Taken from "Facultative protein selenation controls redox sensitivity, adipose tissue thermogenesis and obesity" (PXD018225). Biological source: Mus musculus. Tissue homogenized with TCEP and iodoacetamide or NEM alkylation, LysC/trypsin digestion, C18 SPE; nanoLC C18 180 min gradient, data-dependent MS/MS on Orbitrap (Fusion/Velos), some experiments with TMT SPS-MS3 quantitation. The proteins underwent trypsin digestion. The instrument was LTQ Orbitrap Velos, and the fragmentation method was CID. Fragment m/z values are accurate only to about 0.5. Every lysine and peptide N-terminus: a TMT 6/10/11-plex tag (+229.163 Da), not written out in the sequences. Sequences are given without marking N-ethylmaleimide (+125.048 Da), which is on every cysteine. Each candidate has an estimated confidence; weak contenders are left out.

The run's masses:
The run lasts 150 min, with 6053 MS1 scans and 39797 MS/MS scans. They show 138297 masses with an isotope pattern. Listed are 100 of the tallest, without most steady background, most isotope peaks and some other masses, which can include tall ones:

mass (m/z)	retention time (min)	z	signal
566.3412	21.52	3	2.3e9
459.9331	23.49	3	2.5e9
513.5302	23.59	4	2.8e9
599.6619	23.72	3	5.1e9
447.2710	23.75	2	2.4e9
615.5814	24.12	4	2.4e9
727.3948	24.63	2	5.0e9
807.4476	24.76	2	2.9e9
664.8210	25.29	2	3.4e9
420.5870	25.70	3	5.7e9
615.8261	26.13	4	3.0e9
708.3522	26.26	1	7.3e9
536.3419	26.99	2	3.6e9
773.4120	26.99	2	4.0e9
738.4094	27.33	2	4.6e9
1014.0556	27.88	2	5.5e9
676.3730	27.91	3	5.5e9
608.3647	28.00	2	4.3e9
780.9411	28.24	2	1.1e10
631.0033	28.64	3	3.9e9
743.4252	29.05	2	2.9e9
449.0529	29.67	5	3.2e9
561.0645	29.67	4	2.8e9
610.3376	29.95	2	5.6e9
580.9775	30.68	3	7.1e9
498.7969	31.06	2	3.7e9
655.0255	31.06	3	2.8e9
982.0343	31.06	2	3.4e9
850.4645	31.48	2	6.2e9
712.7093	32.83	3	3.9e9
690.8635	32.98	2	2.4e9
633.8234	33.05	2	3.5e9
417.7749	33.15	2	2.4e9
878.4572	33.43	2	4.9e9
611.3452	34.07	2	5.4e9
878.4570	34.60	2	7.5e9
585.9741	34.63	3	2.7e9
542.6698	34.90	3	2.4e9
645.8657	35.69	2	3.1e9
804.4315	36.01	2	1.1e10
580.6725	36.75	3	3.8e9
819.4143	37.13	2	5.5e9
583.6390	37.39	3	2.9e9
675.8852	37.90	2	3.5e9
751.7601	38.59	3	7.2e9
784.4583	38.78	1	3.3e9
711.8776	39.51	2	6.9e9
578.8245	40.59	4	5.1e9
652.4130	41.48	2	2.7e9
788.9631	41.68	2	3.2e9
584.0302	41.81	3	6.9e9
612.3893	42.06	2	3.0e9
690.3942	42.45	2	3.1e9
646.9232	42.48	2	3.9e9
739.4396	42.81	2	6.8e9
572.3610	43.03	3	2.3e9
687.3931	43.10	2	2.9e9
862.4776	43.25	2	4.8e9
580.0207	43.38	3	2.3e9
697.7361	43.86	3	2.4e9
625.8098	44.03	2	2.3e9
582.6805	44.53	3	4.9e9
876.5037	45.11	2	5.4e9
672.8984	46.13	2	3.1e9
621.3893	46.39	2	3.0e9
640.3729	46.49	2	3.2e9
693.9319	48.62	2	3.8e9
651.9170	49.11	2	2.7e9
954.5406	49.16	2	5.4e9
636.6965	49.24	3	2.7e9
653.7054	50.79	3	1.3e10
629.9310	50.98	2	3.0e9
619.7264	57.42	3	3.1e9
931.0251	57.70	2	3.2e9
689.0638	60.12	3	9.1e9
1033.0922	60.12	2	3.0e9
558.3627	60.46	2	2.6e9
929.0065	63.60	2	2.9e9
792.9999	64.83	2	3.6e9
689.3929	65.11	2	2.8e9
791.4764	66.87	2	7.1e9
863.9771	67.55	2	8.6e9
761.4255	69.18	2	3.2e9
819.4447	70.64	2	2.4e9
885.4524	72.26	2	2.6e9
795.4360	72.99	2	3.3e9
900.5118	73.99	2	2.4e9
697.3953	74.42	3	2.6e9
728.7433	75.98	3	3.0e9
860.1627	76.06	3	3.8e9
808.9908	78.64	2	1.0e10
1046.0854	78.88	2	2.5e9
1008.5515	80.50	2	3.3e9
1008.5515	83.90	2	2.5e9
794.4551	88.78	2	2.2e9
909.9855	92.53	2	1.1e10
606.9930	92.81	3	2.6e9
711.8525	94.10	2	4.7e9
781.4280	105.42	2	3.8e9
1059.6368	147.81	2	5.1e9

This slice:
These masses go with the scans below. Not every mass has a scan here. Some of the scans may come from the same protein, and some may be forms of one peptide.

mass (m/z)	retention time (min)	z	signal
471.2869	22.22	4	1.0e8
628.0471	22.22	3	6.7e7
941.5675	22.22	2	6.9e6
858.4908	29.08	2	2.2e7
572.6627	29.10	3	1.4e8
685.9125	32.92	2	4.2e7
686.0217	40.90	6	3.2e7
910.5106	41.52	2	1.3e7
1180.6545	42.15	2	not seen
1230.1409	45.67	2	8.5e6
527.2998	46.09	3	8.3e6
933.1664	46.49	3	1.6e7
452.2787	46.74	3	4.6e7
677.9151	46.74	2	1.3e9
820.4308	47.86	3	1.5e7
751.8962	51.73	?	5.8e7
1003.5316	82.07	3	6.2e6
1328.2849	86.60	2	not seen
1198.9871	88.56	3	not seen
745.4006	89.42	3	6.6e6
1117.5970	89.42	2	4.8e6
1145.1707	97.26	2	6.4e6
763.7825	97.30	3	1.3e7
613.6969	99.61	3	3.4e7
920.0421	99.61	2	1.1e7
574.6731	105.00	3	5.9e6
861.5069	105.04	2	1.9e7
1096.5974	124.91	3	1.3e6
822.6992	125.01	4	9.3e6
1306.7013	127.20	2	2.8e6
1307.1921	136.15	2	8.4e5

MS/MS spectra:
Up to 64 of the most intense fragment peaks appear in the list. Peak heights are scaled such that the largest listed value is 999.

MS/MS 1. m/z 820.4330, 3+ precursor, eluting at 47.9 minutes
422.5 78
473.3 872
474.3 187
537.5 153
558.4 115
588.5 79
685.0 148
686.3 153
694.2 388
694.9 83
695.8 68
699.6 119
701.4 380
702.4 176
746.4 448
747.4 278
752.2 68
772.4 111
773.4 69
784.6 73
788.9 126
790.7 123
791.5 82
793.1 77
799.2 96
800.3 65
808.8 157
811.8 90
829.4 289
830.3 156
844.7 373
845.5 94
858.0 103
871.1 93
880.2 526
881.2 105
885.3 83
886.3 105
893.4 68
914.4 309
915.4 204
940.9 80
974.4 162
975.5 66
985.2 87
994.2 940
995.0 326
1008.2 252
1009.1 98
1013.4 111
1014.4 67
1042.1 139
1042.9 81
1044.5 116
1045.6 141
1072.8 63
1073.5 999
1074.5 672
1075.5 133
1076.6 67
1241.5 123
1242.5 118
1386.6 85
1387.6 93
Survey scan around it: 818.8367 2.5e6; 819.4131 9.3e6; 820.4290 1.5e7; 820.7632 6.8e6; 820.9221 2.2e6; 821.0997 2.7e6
Sequence: GTTVSAPMVPSSASQGACPK 0.99
Peak assignments:
- y2, 473.3
- y2 M+1, 474.3
- y8^2+, 558.4
- b4, 588.5
- y11^2+, 694.2
- y3, 701.4
- y3 M+1, 702.4
- b6, 746.4
- b6 M+1, 747.4
- y4, 772.4
- y4 M+1, 773.4
- y13^2+, 808.8
- y5, 829.4
- y5 M+1, 830.3
- b16^2+, 844.7
- b17-H2O^2+, 871.1
- b17^2+, 880.2
- y15^2+, 893.4
- b8, 974.4
- b8 M+1, 975.5
- b18^2+, 994.2
- y7, 1044.5
- a9, 1045.6
- b9, 1073.5
- b9 M+1, 1074.5
- y11, 1386.6
- y11 M+1, 1387.6

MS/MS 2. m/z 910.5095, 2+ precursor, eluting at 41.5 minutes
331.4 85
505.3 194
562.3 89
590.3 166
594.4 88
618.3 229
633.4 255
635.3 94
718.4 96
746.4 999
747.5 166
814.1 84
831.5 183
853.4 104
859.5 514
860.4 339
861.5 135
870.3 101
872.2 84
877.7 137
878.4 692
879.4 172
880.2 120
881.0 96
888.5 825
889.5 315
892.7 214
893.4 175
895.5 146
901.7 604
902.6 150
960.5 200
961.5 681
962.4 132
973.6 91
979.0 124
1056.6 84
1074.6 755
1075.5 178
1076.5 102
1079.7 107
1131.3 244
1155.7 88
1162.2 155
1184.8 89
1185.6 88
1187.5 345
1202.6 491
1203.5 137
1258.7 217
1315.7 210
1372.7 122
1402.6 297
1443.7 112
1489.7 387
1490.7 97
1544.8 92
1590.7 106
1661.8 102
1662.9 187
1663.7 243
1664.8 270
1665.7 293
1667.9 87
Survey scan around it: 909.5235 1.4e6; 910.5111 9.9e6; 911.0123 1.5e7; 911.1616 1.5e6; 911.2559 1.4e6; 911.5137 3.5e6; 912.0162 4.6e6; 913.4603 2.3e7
Sequence: TSSLQITNIANATTR 0.99
Peak assignments:
- b3, 505.3
- y5, 562.3
- a4, 590.3
- b4, 618.3
- y6, 633.4
- a5, 718.4
- y7 or b5, 746.4
- a6, 831.5
- b6, 859.5
- y8, 860.4
- y8 M+1, 861.5
- prec-H2O^2+, 901.7
- b7, 960.5
- y9, 961.5
- y9 M+1, 962.4
- b8-H2O or y10-H2O, 1056.6
- y10, 1074.6
- y10 M+1, 1075.5
- b9, 1187.5
- y11, 1202.6
- y11 M+1, 1203.5
- b10, 1258.7
- y12, 1315.7
- b11, 1372.7
- y13, 1402.6
- b12, 1443.7
- y14, 1489.7
- y14 M+1, 1490.7
- b13, 1544.8

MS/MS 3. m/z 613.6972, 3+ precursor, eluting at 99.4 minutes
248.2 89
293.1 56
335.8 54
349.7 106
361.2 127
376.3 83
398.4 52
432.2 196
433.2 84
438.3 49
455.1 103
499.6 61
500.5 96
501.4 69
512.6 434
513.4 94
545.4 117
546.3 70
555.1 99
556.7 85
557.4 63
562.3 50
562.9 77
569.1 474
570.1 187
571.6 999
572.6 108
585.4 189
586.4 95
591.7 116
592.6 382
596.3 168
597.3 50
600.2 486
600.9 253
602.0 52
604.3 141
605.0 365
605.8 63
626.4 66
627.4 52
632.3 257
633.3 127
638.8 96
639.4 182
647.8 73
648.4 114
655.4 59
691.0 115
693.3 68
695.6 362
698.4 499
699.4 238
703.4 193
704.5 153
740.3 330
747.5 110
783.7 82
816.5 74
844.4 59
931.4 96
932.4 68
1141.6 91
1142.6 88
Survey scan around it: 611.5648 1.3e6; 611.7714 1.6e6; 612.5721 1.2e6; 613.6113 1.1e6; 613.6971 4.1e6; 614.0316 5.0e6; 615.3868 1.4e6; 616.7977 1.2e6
Sequence: AHFLPLDLASLASVR 0.99
Peak assignments:
- b3^2+, 293.1
- b4^2+, 349.7
- y3, 361.2
- b5^2+, 398.4
- y4, 432.2
- b2, 438.3
- b7^2+, 512.6
- y5, 545.4
- a3, 557.4
- b8^2+, 569.1
- y11^2+, 571.6
- b3, 585.4
- b3 M+1, 586.4
- b9^2+, 604.3
- y6, 632.3
- y6 M+1, 633.3
- b10-H2O^2+, 638.8
- b10^2+, 647.8
- b11-H2O^2+, 695.6
- b4, 698.4
- b4 M+1, 699.4
- y7, 703.4
- b12^2+, 740.3
- b13^2+, 783.7
- y8, 816.5
- y9, 931.4
- y9 M+1, 932.4
- y11, 1141.6

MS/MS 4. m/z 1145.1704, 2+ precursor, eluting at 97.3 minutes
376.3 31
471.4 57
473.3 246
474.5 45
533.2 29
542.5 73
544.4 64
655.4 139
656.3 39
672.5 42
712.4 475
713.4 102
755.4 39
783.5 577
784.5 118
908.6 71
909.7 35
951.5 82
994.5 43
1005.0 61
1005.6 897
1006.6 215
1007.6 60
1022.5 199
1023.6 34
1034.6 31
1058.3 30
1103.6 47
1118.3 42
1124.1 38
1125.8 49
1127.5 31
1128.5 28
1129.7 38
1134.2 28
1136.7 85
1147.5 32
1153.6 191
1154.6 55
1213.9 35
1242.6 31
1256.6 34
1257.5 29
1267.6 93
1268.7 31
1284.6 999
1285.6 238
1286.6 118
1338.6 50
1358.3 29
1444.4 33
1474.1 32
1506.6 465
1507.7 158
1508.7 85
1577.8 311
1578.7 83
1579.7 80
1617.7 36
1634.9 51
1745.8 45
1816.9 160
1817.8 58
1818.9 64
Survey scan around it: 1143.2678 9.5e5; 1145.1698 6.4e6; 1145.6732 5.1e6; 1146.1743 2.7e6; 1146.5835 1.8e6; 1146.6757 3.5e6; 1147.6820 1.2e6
Sequence: LQALQPAAMMPPVPAAPK 0.99
Peak assignments:
- y1, 376.3
- b2, 471.4
- y2, 473.3
- y2 M+1, 474.5
- y3, 544.4
- b4, 655.4
- b4 M+1, 656.3
- y5, 712.4
- y5 M+1, 713.4
- a5, 755.4
- b5, 783.5
- b5 M+1, 784.5
- y7, 908.6
- y7 M+1, 909.7
- b7, 951.5
- a8, 994.5
- y8, 1005.6
- y8 M+1, 1006.6
- b8, 1022.5
- b8 M+1, 1023.6
- b9, 1153.6
- b9 M+1, 1154.6
- a10, 1256.6
- y10, 1267.6
- y10 M+1, 1268.7
- b10, 1284.6
- b10 M+1, 1285.6
- y11, 1338.6
- y13, 1506.6
- y13 M+1, 1507.7
- b13, 1577.8
- b13 M+1, 1578.7
- y14-NH3, 1617.7
- y14, 1634.9
- b15, 1745.8
- b16, 1816.9
- b16 M+1, 1817.8

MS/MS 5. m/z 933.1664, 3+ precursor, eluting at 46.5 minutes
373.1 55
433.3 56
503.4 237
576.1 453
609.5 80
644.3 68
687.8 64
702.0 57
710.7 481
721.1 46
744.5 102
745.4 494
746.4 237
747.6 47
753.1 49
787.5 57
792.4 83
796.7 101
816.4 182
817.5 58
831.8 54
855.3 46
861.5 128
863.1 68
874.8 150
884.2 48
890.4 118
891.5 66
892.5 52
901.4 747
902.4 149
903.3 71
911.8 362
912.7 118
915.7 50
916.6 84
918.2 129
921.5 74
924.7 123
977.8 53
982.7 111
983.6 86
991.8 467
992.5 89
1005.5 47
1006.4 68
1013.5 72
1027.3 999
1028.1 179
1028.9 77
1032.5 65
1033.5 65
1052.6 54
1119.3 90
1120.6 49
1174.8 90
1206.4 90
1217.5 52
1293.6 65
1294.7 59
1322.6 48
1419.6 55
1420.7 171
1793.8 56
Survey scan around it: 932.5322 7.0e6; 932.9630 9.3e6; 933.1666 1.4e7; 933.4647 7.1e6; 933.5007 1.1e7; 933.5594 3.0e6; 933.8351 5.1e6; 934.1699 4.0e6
Sequence: RQNYVDLVSSLSSSSEAPSQGK 0.99
Peak assignments:
- y5^2+, 373.1
- y2, 433.3
- b6^2+, 503.4
- b8^2+, 609.5
- y5, 745.4
- y5 M+1, 746.4
- b11^2+, 753.1
- b12-H2O^2+, 787.5
- b12^2+, 796.7
- y6, 816.4
- y6 M+1, 817.5
- b14-H2O^2+ or b14-NH3^2+, 874.8
- b5, 890.4
- b5 M+1, 891.5
- b16^2+, 991.8
- b6, 1005.5
- b17^2+, 1027.3
- y8, 1032.5
- y9 or b19^2+, 1119.3
- y10 or y21^2+, 1206.4
- b8, 1217.5
- y11, 1293.6
- y11 M+1, 1294.7

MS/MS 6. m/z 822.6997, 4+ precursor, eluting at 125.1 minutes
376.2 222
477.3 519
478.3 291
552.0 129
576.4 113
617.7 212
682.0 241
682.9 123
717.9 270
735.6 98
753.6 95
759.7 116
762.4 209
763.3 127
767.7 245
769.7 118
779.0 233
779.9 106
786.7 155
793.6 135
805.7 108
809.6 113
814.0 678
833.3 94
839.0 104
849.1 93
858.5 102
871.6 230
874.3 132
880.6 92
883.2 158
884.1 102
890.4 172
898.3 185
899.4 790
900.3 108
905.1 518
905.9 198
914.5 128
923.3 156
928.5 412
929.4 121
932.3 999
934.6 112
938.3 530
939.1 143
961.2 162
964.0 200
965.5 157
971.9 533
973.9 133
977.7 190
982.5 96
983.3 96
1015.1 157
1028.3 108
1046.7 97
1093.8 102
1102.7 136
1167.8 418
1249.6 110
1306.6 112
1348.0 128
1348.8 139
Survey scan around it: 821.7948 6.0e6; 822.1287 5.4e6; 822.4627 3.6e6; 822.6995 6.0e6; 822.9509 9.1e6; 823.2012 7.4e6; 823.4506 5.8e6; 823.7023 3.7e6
Sequence: RDYLLLVMEATDDGRLLEYDTVTK 0.99
Peak assignments:
- y1, 376.2
- y2, 477.3
- b7^2+, 552.0
- y3, 576.4
- b9^2+, 682.0
- b17^3+, 735.6
- y11^2+ or y18^3+, 762.4
- b13^2+, 883.2
- b5, 890.4
- b21^3+, 905.1
- b23^3+, 971.9
- y16^2+, 1028.3
- y17^2+ or b17-H2O^2+, 1093.8
- b17^2+ or b7, 1102.7

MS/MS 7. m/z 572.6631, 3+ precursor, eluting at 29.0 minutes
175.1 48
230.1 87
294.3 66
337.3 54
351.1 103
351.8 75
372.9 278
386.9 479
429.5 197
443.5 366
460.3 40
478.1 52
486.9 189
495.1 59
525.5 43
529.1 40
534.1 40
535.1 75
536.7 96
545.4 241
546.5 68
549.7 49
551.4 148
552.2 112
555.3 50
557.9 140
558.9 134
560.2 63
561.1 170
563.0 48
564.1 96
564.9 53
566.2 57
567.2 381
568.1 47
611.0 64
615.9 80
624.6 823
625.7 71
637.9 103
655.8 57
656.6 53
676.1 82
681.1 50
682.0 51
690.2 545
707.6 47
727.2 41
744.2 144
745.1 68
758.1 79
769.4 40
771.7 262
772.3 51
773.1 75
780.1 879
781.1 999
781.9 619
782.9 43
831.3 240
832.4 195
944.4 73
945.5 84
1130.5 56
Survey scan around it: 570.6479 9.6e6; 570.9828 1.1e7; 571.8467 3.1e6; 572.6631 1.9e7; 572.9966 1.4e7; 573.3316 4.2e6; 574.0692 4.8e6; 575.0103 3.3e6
Sequence: KNAISFQMYR 0.99
Peak assignments:
- y1, 175.1
- b1^2+, 294.3
- b2^2+, 351.1
- y5^2+, 372.9
- b3^2+, 386.9
- b4^2+, 443.5
- b5^2+, 486.9
- b6-H2O^2+, 551.4
- b7^2+, 624.6
- b8^2+, 690.2
- y5, 744.2
- y5 M+1, 745.1
- b9^2+, 771.7
- b3, 772.3
- y6, 831.3
- y7, 944.4

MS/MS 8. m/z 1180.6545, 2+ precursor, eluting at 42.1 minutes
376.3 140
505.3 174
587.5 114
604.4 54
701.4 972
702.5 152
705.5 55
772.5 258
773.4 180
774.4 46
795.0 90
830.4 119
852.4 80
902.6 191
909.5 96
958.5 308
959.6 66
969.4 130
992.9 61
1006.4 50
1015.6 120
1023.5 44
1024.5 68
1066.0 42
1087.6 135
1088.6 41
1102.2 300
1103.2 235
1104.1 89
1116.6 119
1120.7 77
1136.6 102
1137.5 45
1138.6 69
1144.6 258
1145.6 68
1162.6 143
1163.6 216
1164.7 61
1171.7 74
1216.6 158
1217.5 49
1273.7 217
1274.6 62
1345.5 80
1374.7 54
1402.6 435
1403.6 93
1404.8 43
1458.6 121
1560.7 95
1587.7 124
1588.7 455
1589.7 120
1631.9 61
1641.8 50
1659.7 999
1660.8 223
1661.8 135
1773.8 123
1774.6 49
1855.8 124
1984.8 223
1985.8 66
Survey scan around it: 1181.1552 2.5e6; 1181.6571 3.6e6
Sequence: KGEELEEEWAPVEK 0.99
Peak assignments:
- y1, 376.3
- y2, 505.3
- b1, 587.5
- y3, 604.4
- y4, 701.4
- y4 M+1, 702.5
- y5, 772.5
- b10^2+, 830.4
- b4, 902.6
- y6, 958.5
- y6 M+1, 959.6
- b13^2+, 992.9
- b5, 1015.6
- y7, 1087.6
- y7 M+1, 1088.6
- a6, 1116.6
- b6, 1144.6
- b6 M+1, 1145.6
- prec-H2O^2+, 1171.7
- y8, 1216.6
- y8 M+1, 1217.5
- b7, 1273.7
- b7 M+1, 1274.6
- y9, 1345.5
- a8, 1374.7
- b8, 1402.6
- b8 M+1, 1403.6
- y10, 1458.6
- a9, 1560.7
- y11, 1587.7
- b9, 1588.7
- b9 M+1, 1589.7
- a10, 1631.9
- b10-H2O, 1641.8
- b10, 1659.7
- b10 M+1, 1660.8
- y13, 1773.8
- y13 M+1, 1774.6
- b12, 1855.8
- b13, 1984.8
- b13 M+1, 1985.8

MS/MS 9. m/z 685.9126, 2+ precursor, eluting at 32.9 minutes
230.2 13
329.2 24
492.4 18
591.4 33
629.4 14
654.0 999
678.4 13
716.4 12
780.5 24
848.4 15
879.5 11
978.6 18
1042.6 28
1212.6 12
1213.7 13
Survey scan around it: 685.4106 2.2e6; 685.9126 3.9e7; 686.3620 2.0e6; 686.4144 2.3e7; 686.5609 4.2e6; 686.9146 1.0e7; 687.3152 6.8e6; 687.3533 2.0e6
Sequence: VYVSGLM[Oxidation]K 0.90
Peak assignments:
- b1, 329.2
- b2, 492.4
- b3, 591.4
- b4, 678.4
- y5, 780.5
- y6, 879.5
- y7, 1042.6

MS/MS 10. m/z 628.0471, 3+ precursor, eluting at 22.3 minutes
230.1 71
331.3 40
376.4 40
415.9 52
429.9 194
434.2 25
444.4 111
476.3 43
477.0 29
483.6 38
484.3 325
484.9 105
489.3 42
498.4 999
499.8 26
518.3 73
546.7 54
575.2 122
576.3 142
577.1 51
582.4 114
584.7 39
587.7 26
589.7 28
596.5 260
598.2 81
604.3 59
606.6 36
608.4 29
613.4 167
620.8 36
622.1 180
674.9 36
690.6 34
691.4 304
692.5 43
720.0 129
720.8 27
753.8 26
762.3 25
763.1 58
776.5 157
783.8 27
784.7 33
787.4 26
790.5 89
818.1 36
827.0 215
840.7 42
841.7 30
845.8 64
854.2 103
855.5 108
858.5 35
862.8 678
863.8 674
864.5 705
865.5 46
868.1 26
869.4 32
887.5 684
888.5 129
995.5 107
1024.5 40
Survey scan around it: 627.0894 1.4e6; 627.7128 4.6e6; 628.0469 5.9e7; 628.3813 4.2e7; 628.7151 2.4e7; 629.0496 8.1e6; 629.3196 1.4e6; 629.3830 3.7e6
Sequence: TLGKHPVSCK 0.99
Peak assignments:
- b1, 331.3
- y1, 376.4
- b4^2+, 429.9
- y5^2+ or b2, 444.4
- b5^2+, 498.4
- b7^2+, 596.5
- y2, 604.3
- prec-H2O^3+, 622.1
- y3, 691.4
- y3 M+1, 692.5
- y8^2+, 720.0
- y9^2+, 776.5
- y4, 790.5
- y5, 887.5
- y5 M+1, 888.5
- b5, 995.5
- y6, 1024.5

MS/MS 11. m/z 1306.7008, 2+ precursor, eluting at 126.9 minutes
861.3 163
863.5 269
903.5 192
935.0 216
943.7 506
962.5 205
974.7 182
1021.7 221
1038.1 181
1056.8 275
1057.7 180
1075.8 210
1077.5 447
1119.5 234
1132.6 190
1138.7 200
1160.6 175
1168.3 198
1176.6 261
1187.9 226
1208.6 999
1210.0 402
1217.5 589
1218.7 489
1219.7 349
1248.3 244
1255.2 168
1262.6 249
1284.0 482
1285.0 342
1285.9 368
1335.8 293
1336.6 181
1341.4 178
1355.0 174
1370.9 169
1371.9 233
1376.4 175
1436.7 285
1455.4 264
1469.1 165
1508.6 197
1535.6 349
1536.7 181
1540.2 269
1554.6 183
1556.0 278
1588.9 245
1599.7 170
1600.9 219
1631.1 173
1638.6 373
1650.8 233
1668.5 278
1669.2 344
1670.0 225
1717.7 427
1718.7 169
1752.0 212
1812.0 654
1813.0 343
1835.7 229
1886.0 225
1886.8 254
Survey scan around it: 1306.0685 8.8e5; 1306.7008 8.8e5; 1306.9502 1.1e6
Sequence: SFANTLVDVCAYAGSGNVLK 0.90
Peak assignments:
- b6, 863.5
- y7, 903.5
- b7, 962.5
- b8, 1077.5
- b9, 1176.6
- y10, 1208.6
- y11, 1436.7
- y12, 1535.6
- y12 M+1, 1536.7
- b12, 1638.6
- y13, 1650.8
- b15-H2O, 1835.7

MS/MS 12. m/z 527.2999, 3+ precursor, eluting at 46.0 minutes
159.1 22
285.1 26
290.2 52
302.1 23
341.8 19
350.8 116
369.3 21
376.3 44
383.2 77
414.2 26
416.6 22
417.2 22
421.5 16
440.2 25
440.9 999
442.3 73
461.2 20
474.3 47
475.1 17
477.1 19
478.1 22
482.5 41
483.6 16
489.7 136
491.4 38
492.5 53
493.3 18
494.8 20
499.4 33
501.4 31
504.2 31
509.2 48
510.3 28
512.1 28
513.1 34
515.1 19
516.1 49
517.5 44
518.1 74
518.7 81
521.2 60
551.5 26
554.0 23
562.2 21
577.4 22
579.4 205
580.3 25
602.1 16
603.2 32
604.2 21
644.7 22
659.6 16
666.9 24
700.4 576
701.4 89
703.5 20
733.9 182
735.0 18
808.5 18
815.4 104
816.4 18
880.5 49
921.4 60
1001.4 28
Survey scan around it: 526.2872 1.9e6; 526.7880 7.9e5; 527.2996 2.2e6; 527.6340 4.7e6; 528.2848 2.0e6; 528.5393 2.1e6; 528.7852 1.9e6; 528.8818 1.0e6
Sequence: VLHWDPETVVR 0.99
Peak assignments:
- Imm-W, 159.1
- b3^2+, 290.2
- y5^2+, 302.1
- y6^2+, 350.8
- b4^2+, 383.2
- a2, 414.2
- b5^2+, 440.9
- b2, 442.3
- y4, 474.3
- b6^2+, 489.7
- y8^2+, 501.4
- a3, 551.5
- b3, 579.4
- b3 M+1, 580.3
- y6, 700.4
- y6 M+1, 701.4
- b10^2+, 703.5
- y7, 815.4
- y7 M+1, 816.4
- b5, 880.5

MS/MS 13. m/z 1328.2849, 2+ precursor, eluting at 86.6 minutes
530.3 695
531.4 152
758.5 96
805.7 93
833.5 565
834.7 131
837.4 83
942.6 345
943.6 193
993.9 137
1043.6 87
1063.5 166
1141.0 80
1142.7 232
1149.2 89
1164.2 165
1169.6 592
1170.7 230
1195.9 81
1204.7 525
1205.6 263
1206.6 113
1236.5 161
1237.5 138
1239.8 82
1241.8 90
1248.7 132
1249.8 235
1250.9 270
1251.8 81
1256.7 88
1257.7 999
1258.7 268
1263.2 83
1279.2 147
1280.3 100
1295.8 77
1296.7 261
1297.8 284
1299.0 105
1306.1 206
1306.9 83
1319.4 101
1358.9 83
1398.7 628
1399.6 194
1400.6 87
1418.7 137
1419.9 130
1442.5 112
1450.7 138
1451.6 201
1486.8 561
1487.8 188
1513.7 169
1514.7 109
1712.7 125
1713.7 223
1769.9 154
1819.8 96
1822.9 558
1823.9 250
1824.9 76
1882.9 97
Sequence: VFKPLVDTQPWLQDGPK 0.99
Peak assignments:
- y3, 530.3
- y3 M+1, 531.4
- b3, 833.5
- b3 M+1, 834.7
- b12^2+, 942.6
- b5, 1043.6
- b16^2+, 1141.0
- b6, 1142.7
- y16^2+, 1164.2
- y8, 1169.6
- y8 M+1, 1170.7
- b7-H2O, 1239.8
- b7, 1257.7
- b7 M+1, 1258.7
- y9, 1297.8
- prec-H2O^2+, 1319.4
- b8, 1358.9
- y10, 1398.7
- y10 M+1, 1399.6
- b9, 1486.8
- b9 M+1, 1487.8
- y11, 1513.7
- y11 M+1, 1514.7
- b11, 1769.9
- y14, 1822.9
- y14 M+1, 1823.9
- b12, 1882.9

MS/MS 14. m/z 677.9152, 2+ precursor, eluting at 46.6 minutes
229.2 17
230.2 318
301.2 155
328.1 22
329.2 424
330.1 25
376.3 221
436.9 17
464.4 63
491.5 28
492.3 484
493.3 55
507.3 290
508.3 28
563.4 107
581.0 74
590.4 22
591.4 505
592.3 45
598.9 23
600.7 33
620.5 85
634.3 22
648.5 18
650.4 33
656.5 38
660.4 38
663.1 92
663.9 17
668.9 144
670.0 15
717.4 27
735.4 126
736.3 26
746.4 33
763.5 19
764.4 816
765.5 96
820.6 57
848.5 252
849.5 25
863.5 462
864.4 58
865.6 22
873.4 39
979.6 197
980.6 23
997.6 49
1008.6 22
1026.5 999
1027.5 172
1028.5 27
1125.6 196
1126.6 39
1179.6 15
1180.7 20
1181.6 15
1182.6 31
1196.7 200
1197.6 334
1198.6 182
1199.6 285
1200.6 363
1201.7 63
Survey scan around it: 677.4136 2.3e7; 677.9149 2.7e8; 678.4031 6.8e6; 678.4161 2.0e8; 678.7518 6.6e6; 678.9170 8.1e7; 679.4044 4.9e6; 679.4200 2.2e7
Compared with scan 9, this peptide measures about 15.99 Da lighter. Shared peaks include scan 9's b1, b2 and b3. Moved by the same mass: scan 9's y5 to 764.4, y6 to 863.5, y7 to 1026.5.
Sequence: VYVSGLMK 0.99
Peak assignments:
- a1, 301.2
- b1, 329.2
- y1, 376.3
- a2, 464.4
- b2, 492.3
- b2 M+1, 493.3
- y2, 507.3
- y2 M+1, 508.3
- a3, 563.4
- b3, 591.4
- b3 M+1, 592.3
- y3, 620.5
- a4, 650.4
- prec-H2O^2+, 668.9
- b5-H2O, 717.4
- b5, 735.4
- b5 M+1, 736.3
- y5-H2O, 746.4
- y5, 764.4
- y5 M+1, 765.5
- a6, 820.6
- b6, 848.5
- b6 M+1, 849.5
- y6, 863.5
- y6 M+1, 864.4
- b7, 979.6
- b7 M+1, 980.6
- y7-H2O, 1008.6
- y7, 1026.5
- y7 M+1, 1027.5

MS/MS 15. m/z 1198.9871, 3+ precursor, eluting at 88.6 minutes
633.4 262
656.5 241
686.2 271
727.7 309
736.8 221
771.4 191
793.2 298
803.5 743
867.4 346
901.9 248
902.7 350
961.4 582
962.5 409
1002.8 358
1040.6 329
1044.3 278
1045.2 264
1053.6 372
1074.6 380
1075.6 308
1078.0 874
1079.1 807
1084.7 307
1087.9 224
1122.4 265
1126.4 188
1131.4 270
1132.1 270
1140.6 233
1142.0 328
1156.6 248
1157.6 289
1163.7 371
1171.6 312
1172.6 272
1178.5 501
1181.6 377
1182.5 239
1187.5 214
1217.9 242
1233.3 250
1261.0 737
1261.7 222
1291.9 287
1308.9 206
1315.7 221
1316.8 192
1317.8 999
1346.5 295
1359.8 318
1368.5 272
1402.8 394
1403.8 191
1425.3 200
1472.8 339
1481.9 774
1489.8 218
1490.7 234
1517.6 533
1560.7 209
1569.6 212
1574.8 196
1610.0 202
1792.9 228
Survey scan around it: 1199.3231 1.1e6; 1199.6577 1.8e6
Relative to scan 2, the neutral mass is about 1774.94 Da heavier. Shared peaks include that scan's y6, y9, y10, y12, y13 and y14.
Sequence: LDKFAAEHTIFASN[Deamidated]TSSLQITNIANATTR 0.75 / anything else 0.25
Peak assignments:
- y6, 633.4
- b8^2+, 686.2
- b10^2+, 793.2
- b12^2+, 901.9
- y9, 961.4
- b14^2+, 1002.8
- b15^2+, 1053.6
- y10, 1074.6
- y10 M+1, 1075.6
- b17^2+, 1140.6
- y22^2+, 1181.6
- b19^2+, 1261.0
- y12, 1315.7
- y12 M+1, 1316.8
- b20^2+, 1317.8
- b21^2+, 1368.5
- y13, 1402.8
- y13 M+1, 1403.8
- b22^2+, 1425.3
- b23^2+, 1481.9
- y14, 1489.8
- y14 M+1, 1490.7
- b24^2+, 1517.6
- y27^2+, 1569.6
- b25^2+, 1574.8
- b26^2+, 1610.0
- y17, 1792.9

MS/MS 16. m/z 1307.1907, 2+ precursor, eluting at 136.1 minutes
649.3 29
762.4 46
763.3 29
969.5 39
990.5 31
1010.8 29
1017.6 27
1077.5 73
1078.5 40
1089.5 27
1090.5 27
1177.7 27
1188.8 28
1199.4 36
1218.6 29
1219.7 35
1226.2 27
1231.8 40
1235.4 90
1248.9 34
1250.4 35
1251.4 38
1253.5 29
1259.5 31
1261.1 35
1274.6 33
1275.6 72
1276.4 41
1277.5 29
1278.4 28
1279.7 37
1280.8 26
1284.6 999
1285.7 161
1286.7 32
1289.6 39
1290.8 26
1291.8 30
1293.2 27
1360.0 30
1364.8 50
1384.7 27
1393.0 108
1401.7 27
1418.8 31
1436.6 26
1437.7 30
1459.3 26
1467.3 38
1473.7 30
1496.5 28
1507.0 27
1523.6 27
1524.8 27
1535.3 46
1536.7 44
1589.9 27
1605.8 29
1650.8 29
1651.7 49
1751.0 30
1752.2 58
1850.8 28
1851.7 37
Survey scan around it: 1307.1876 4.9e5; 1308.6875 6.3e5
Sequence: SFANTLVDVCAYAGSGN[Deamidated]VLK 0.35 / anything else 0.65
Peak assignments:
- b4, 649.3
- b8, 1077.5
- b8 M+1, 1078.5
- y11, 1437.7
- y12, 1536.7
- y13, 1651.7

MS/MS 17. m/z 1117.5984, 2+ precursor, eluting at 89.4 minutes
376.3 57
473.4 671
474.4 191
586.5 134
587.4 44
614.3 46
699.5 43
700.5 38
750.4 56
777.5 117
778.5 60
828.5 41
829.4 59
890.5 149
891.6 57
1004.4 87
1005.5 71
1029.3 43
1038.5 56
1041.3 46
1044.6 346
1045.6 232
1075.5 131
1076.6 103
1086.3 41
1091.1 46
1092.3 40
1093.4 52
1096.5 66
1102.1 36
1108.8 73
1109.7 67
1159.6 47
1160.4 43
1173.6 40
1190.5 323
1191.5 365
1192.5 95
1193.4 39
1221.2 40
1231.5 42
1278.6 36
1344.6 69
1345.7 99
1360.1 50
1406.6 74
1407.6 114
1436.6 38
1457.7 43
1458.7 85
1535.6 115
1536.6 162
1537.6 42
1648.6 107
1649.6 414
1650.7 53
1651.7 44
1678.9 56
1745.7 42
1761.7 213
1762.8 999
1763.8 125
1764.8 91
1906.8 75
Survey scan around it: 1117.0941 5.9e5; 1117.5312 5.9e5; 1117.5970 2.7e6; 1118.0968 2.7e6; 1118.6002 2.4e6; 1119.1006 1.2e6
Sequence: VCGYLNADSEELLPK 0.99
Peak assignments:
- y1, 376.3
- y2, 473.4
- y2 M+1, 474.4
- y3, 586.5
- y3 M+1, 587.4
- b3, 614.3
- y4, 699.5
- b4, 777.5
- b4 M+1, 778.5
- y5, 828.5
- b5, 890.5
- b5 M+1, 891.6
- b6, 1004.4
- y7, 1044.6
- y7 M+1, 1045.6
- b7, 1075.5
- b7 M+1, 1076.6
- prec-H2O^2+, 1108.8
- y8, 1159.6
- y8 M+1, 1160.4
- b8-NH3, 1173.6
- b8, 1190.5
- y10, 1344.6
- b10, 1406.6
- y11, 1457.7
- b11, 1535.6
- b12, 1648.6
- b13, 1761.7

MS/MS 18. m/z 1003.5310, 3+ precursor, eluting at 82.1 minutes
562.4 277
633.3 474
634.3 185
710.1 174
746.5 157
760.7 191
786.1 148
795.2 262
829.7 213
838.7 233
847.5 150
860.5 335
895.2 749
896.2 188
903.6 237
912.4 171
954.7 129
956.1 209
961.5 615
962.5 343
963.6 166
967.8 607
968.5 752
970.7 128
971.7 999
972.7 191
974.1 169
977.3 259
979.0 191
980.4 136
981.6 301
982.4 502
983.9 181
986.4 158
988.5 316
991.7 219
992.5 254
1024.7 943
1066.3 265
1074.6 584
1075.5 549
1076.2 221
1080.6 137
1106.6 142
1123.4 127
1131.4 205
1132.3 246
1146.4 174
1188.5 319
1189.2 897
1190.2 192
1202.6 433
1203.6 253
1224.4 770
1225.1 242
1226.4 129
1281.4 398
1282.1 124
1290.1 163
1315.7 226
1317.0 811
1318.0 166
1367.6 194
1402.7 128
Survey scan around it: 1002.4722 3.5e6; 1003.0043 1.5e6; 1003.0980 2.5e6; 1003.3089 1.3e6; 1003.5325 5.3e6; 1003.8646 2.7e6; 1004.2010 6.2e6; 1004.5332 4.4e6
Against scan 2, this peptide measures about 1188.57 Da heavier. Shared peaks include scan 2's y5, y6, y8, y9, y10, y11, y12 and y13.
Sequence: FAAEHTIFASNTSSLQITNIANATTR 0.99
Peak assignments:
- y5, 562.4
- y6, 633.3
- y6 M+1, 634.3
- b11^2+, 710.1
- y7, 746.5
- b12^2+, 760.7
- b14^2+, 847.5
- y8, 860.5
- y9, 961.5
- y9 M+1, 962.5
- b16^2+, 967.8
- b17^2+, 1024.7
- y10, 1074.6
- b19^2+, 1132.3
- b20^2+, 1188.5
- y11, 1202.6
- y11 M+1, 1203.6
- b21^2+, 1224.4
- b22^2+ or y24^2+, 1281.4
- y12, 1315.7
- y25^2+ or b23^2+, 1317.0
- y13, 1402.7

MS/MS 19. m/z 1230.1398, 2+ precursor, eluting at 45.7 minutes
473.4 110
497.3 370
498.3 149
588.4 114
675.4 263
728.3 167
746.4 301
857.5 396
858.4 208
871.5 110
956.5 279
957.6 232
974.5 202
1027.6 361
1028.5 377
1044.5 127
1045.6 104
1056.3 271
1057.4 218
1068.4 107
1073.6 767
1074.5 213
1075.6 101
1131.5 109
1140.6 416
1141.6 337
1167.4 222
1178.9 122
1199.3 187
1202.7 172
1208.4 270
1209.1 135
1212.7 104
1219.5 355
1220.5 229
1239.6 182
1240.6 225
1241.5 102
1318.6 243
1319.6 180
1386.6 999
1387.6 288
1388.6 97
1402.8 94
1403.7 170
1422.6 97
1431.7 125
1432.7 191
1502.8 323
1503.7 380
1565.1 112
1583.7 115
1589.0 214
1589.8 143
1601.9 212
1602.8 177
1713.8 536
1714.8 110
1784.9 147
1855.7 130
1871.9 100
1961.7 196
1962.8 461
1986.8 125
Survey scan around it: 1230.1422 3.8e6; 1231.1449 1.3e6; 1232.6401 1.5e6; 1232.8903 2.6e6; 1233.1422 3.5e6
Same neutral mass as scan 1, at another charge, but 2 min earlier. Shared peaks include that scan's b4, b6, b8, b9, y2, y7 and y11.
Sequence: GTTVSAPMVPSSASQGACPK 0.90
Peak assignments:
- y2, 473.4
- b4, 588.4
- b5, 675.4
- b6-H2O, 728.3
- b6, 746.4
- y14^2+, 857.5
- b8-H2O, 956.5
- b8, 974.5
- y18-H2O^2+ or y7-NH3, 1027.6
- y7, 1044.5
- b9, 1073.6
- b9 M+1, 1074.5
- y9, 1202.7
- b11-H2O, 1239.6
- y11, 1386.6
- y11 M+1, 1387.6
- b14, 1502.8
- y14, 1713.8
- y14 M+1, 1714.8
- y15, 1784.9
- y16, 1871.9
- b18, 1986.8

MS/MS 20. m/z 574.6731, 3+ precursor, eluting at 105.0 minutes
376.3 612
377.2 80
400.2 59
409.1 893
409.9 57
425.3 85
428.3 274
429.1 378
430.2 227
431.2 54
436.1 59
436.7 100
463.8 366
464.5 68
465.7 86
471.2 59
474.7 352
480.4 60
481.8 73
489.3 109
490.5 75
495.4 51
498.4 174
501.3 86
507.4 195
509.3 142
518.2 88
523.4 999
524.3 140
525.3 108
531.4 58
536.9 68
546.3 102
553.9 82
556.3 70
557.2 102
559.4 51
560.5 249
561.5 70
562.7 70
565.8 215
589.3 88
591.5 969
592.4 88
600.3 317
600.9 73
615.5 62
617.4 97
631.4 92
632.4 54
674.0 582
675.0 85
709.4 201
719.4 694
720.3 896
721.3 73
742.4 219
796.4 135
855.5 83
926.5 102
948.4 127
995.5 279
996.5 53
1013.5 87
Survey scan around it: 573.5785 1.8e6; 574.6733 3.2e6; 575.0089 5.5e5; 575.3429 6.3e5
Sequence: DQVGILASWFK 0.99
Peak assignments:
- y1, 376.3
- y1 M+1, 377.2
- y5-H2O^2+, 425.3
- b6^2+, 428.3
- b7^2+, 463.8
- y6-H2O^2+, 481.8
- b8-H2O^2+, 498.4
- b8^2+, 507.4
- y2, 523.4
- y2 M+1, 524.3
- b9-H2O^2+, 591.5
- b9^2+, 600.3
- b10^2+, 674.0
- y3, 709.4
- b5, 742.4
- y4, 796.4
- b6, 855.5
- b7, 926.5
- b8, 1013.5

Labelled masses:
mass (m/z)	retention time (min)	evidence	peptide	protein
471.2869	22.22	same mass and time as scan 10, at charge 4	TLGKHPVSCK	Hadh
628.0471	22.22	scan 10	TLGKHPVSCK	Hadh
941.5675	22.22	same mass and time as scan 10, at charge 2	TLGKHPVSCK	Hadh
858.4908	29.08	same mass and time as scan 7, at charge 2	KNAISFQMYR	Eci2
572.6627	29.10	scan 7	KNAISFQMYR	Eci2
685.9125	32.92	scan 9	VYVSGLM[Oxidation]K	Apmap
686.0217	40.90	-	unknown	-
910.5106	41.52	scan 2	TSSLQITNIANATTR	Hadh
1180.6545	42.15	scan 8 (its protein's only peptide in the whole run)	KGEELEEEWAPVEK	Aebp1 (rests on one peptide)
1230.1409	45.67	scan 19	GTTVSAPMVPSSASQGACPK	Limd1
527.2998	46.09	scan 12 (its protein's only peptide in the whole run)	VLHWDPETVVR	Rab38 (rests on one peptide)
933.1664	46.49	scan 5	RQNYVDLVSSLSSSSEAPSQGK	Eci2
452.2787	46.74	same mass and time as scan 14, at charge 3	VYVSGLMK	Apmap
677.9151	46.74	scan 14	VYVSGLMK	Apmap
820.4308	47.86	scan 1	GTTVSAPMVPSSASQGACPK	Limd1
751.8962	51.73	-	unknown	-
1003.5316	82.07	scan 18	FAAEHTIFASNTSSLQITNIANATTR	Hadh
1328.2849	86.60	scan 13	VFKPLVDTQPWLQDGPK	Limd1
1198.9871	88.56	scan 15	LDKFAAEHTIFASN[Deamidated]TSSLQITNIANATTR (uncertain)	Hadh, if the peptide is right
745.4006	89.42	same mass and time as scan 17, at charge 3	VCGYLNADSEELLPK	Adam17
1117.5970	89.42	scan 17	VCGYLNADSEELLPK	Adam17
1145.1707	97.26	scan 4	LQALQPAAMMPPVPAAPK	Adam17
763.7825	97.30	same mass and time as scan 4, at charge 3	LQALQPAAMMPPVPAAPK	Adam17
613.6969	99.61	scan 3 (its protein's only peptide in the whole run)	AHFLPLDLASLASVR	Dhrsx (rests on one peptide)
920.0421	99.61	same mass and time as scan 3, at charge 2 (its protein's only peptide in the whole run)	AHFLPLDLASLASVR	Dhrsx (rests on one peptide)
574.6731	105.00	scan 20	DQVGILASWFK	Samd4b
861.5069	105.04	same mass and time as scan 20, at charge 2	DQVGILASWFK	Samd4b
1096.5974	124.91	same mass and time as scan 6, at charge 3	RDYLLLVMEATDDGRLLEYDTVTK	Apmap
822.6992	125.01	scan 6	RDYLLLVMEATDDGRLLEYDTVTK	Apmap
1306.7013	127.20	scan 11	SFANTLVDVCAYAGSGNVLK	Psmd2
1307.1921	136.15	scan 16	SFANTLVDVCAYAGSGN[Deamidated]VLK (only a guess)	Psmd2, if the peptide is right

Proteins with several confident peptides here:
- Scans 1, 13 and 19: 2 peptides of LIM domain-containing protein 1 (Limd1, Q9QXD8). These scans cover residues 286-305 and 318-334 of its 668 residues.
- Scans 2, 10 and 18: 3 peptides of Hydroxyacyl-coenzyme A dehydrogenase, mitochondrial (Hadh, Q61425). These scans cover residues 137-162 and 203-212 of its 314 residues. Scan 15 may belong here too.
- Scans 4 and 17: 2 peptides of Disintegrin and metalloproteinase domain-containing protein 17 (Adam17, Q9Z0F8). These scans cover residues 183-197 and 739-756 of its 827 residues.
- Scans 5 and 7: 2 peptides of Enoyl-CoA delta isomerase 2 (Eci2, Q9WUR2). These scans cover residues 106-127 and 159-168 of its 391 residues.
- Scans 6, 9 and 14: 2 peptides of Adipocyte plasma membrane-associated protein (Apmap, Q9D7N9). These scans cover residues 223-246 and 283-290 of its 415 residues.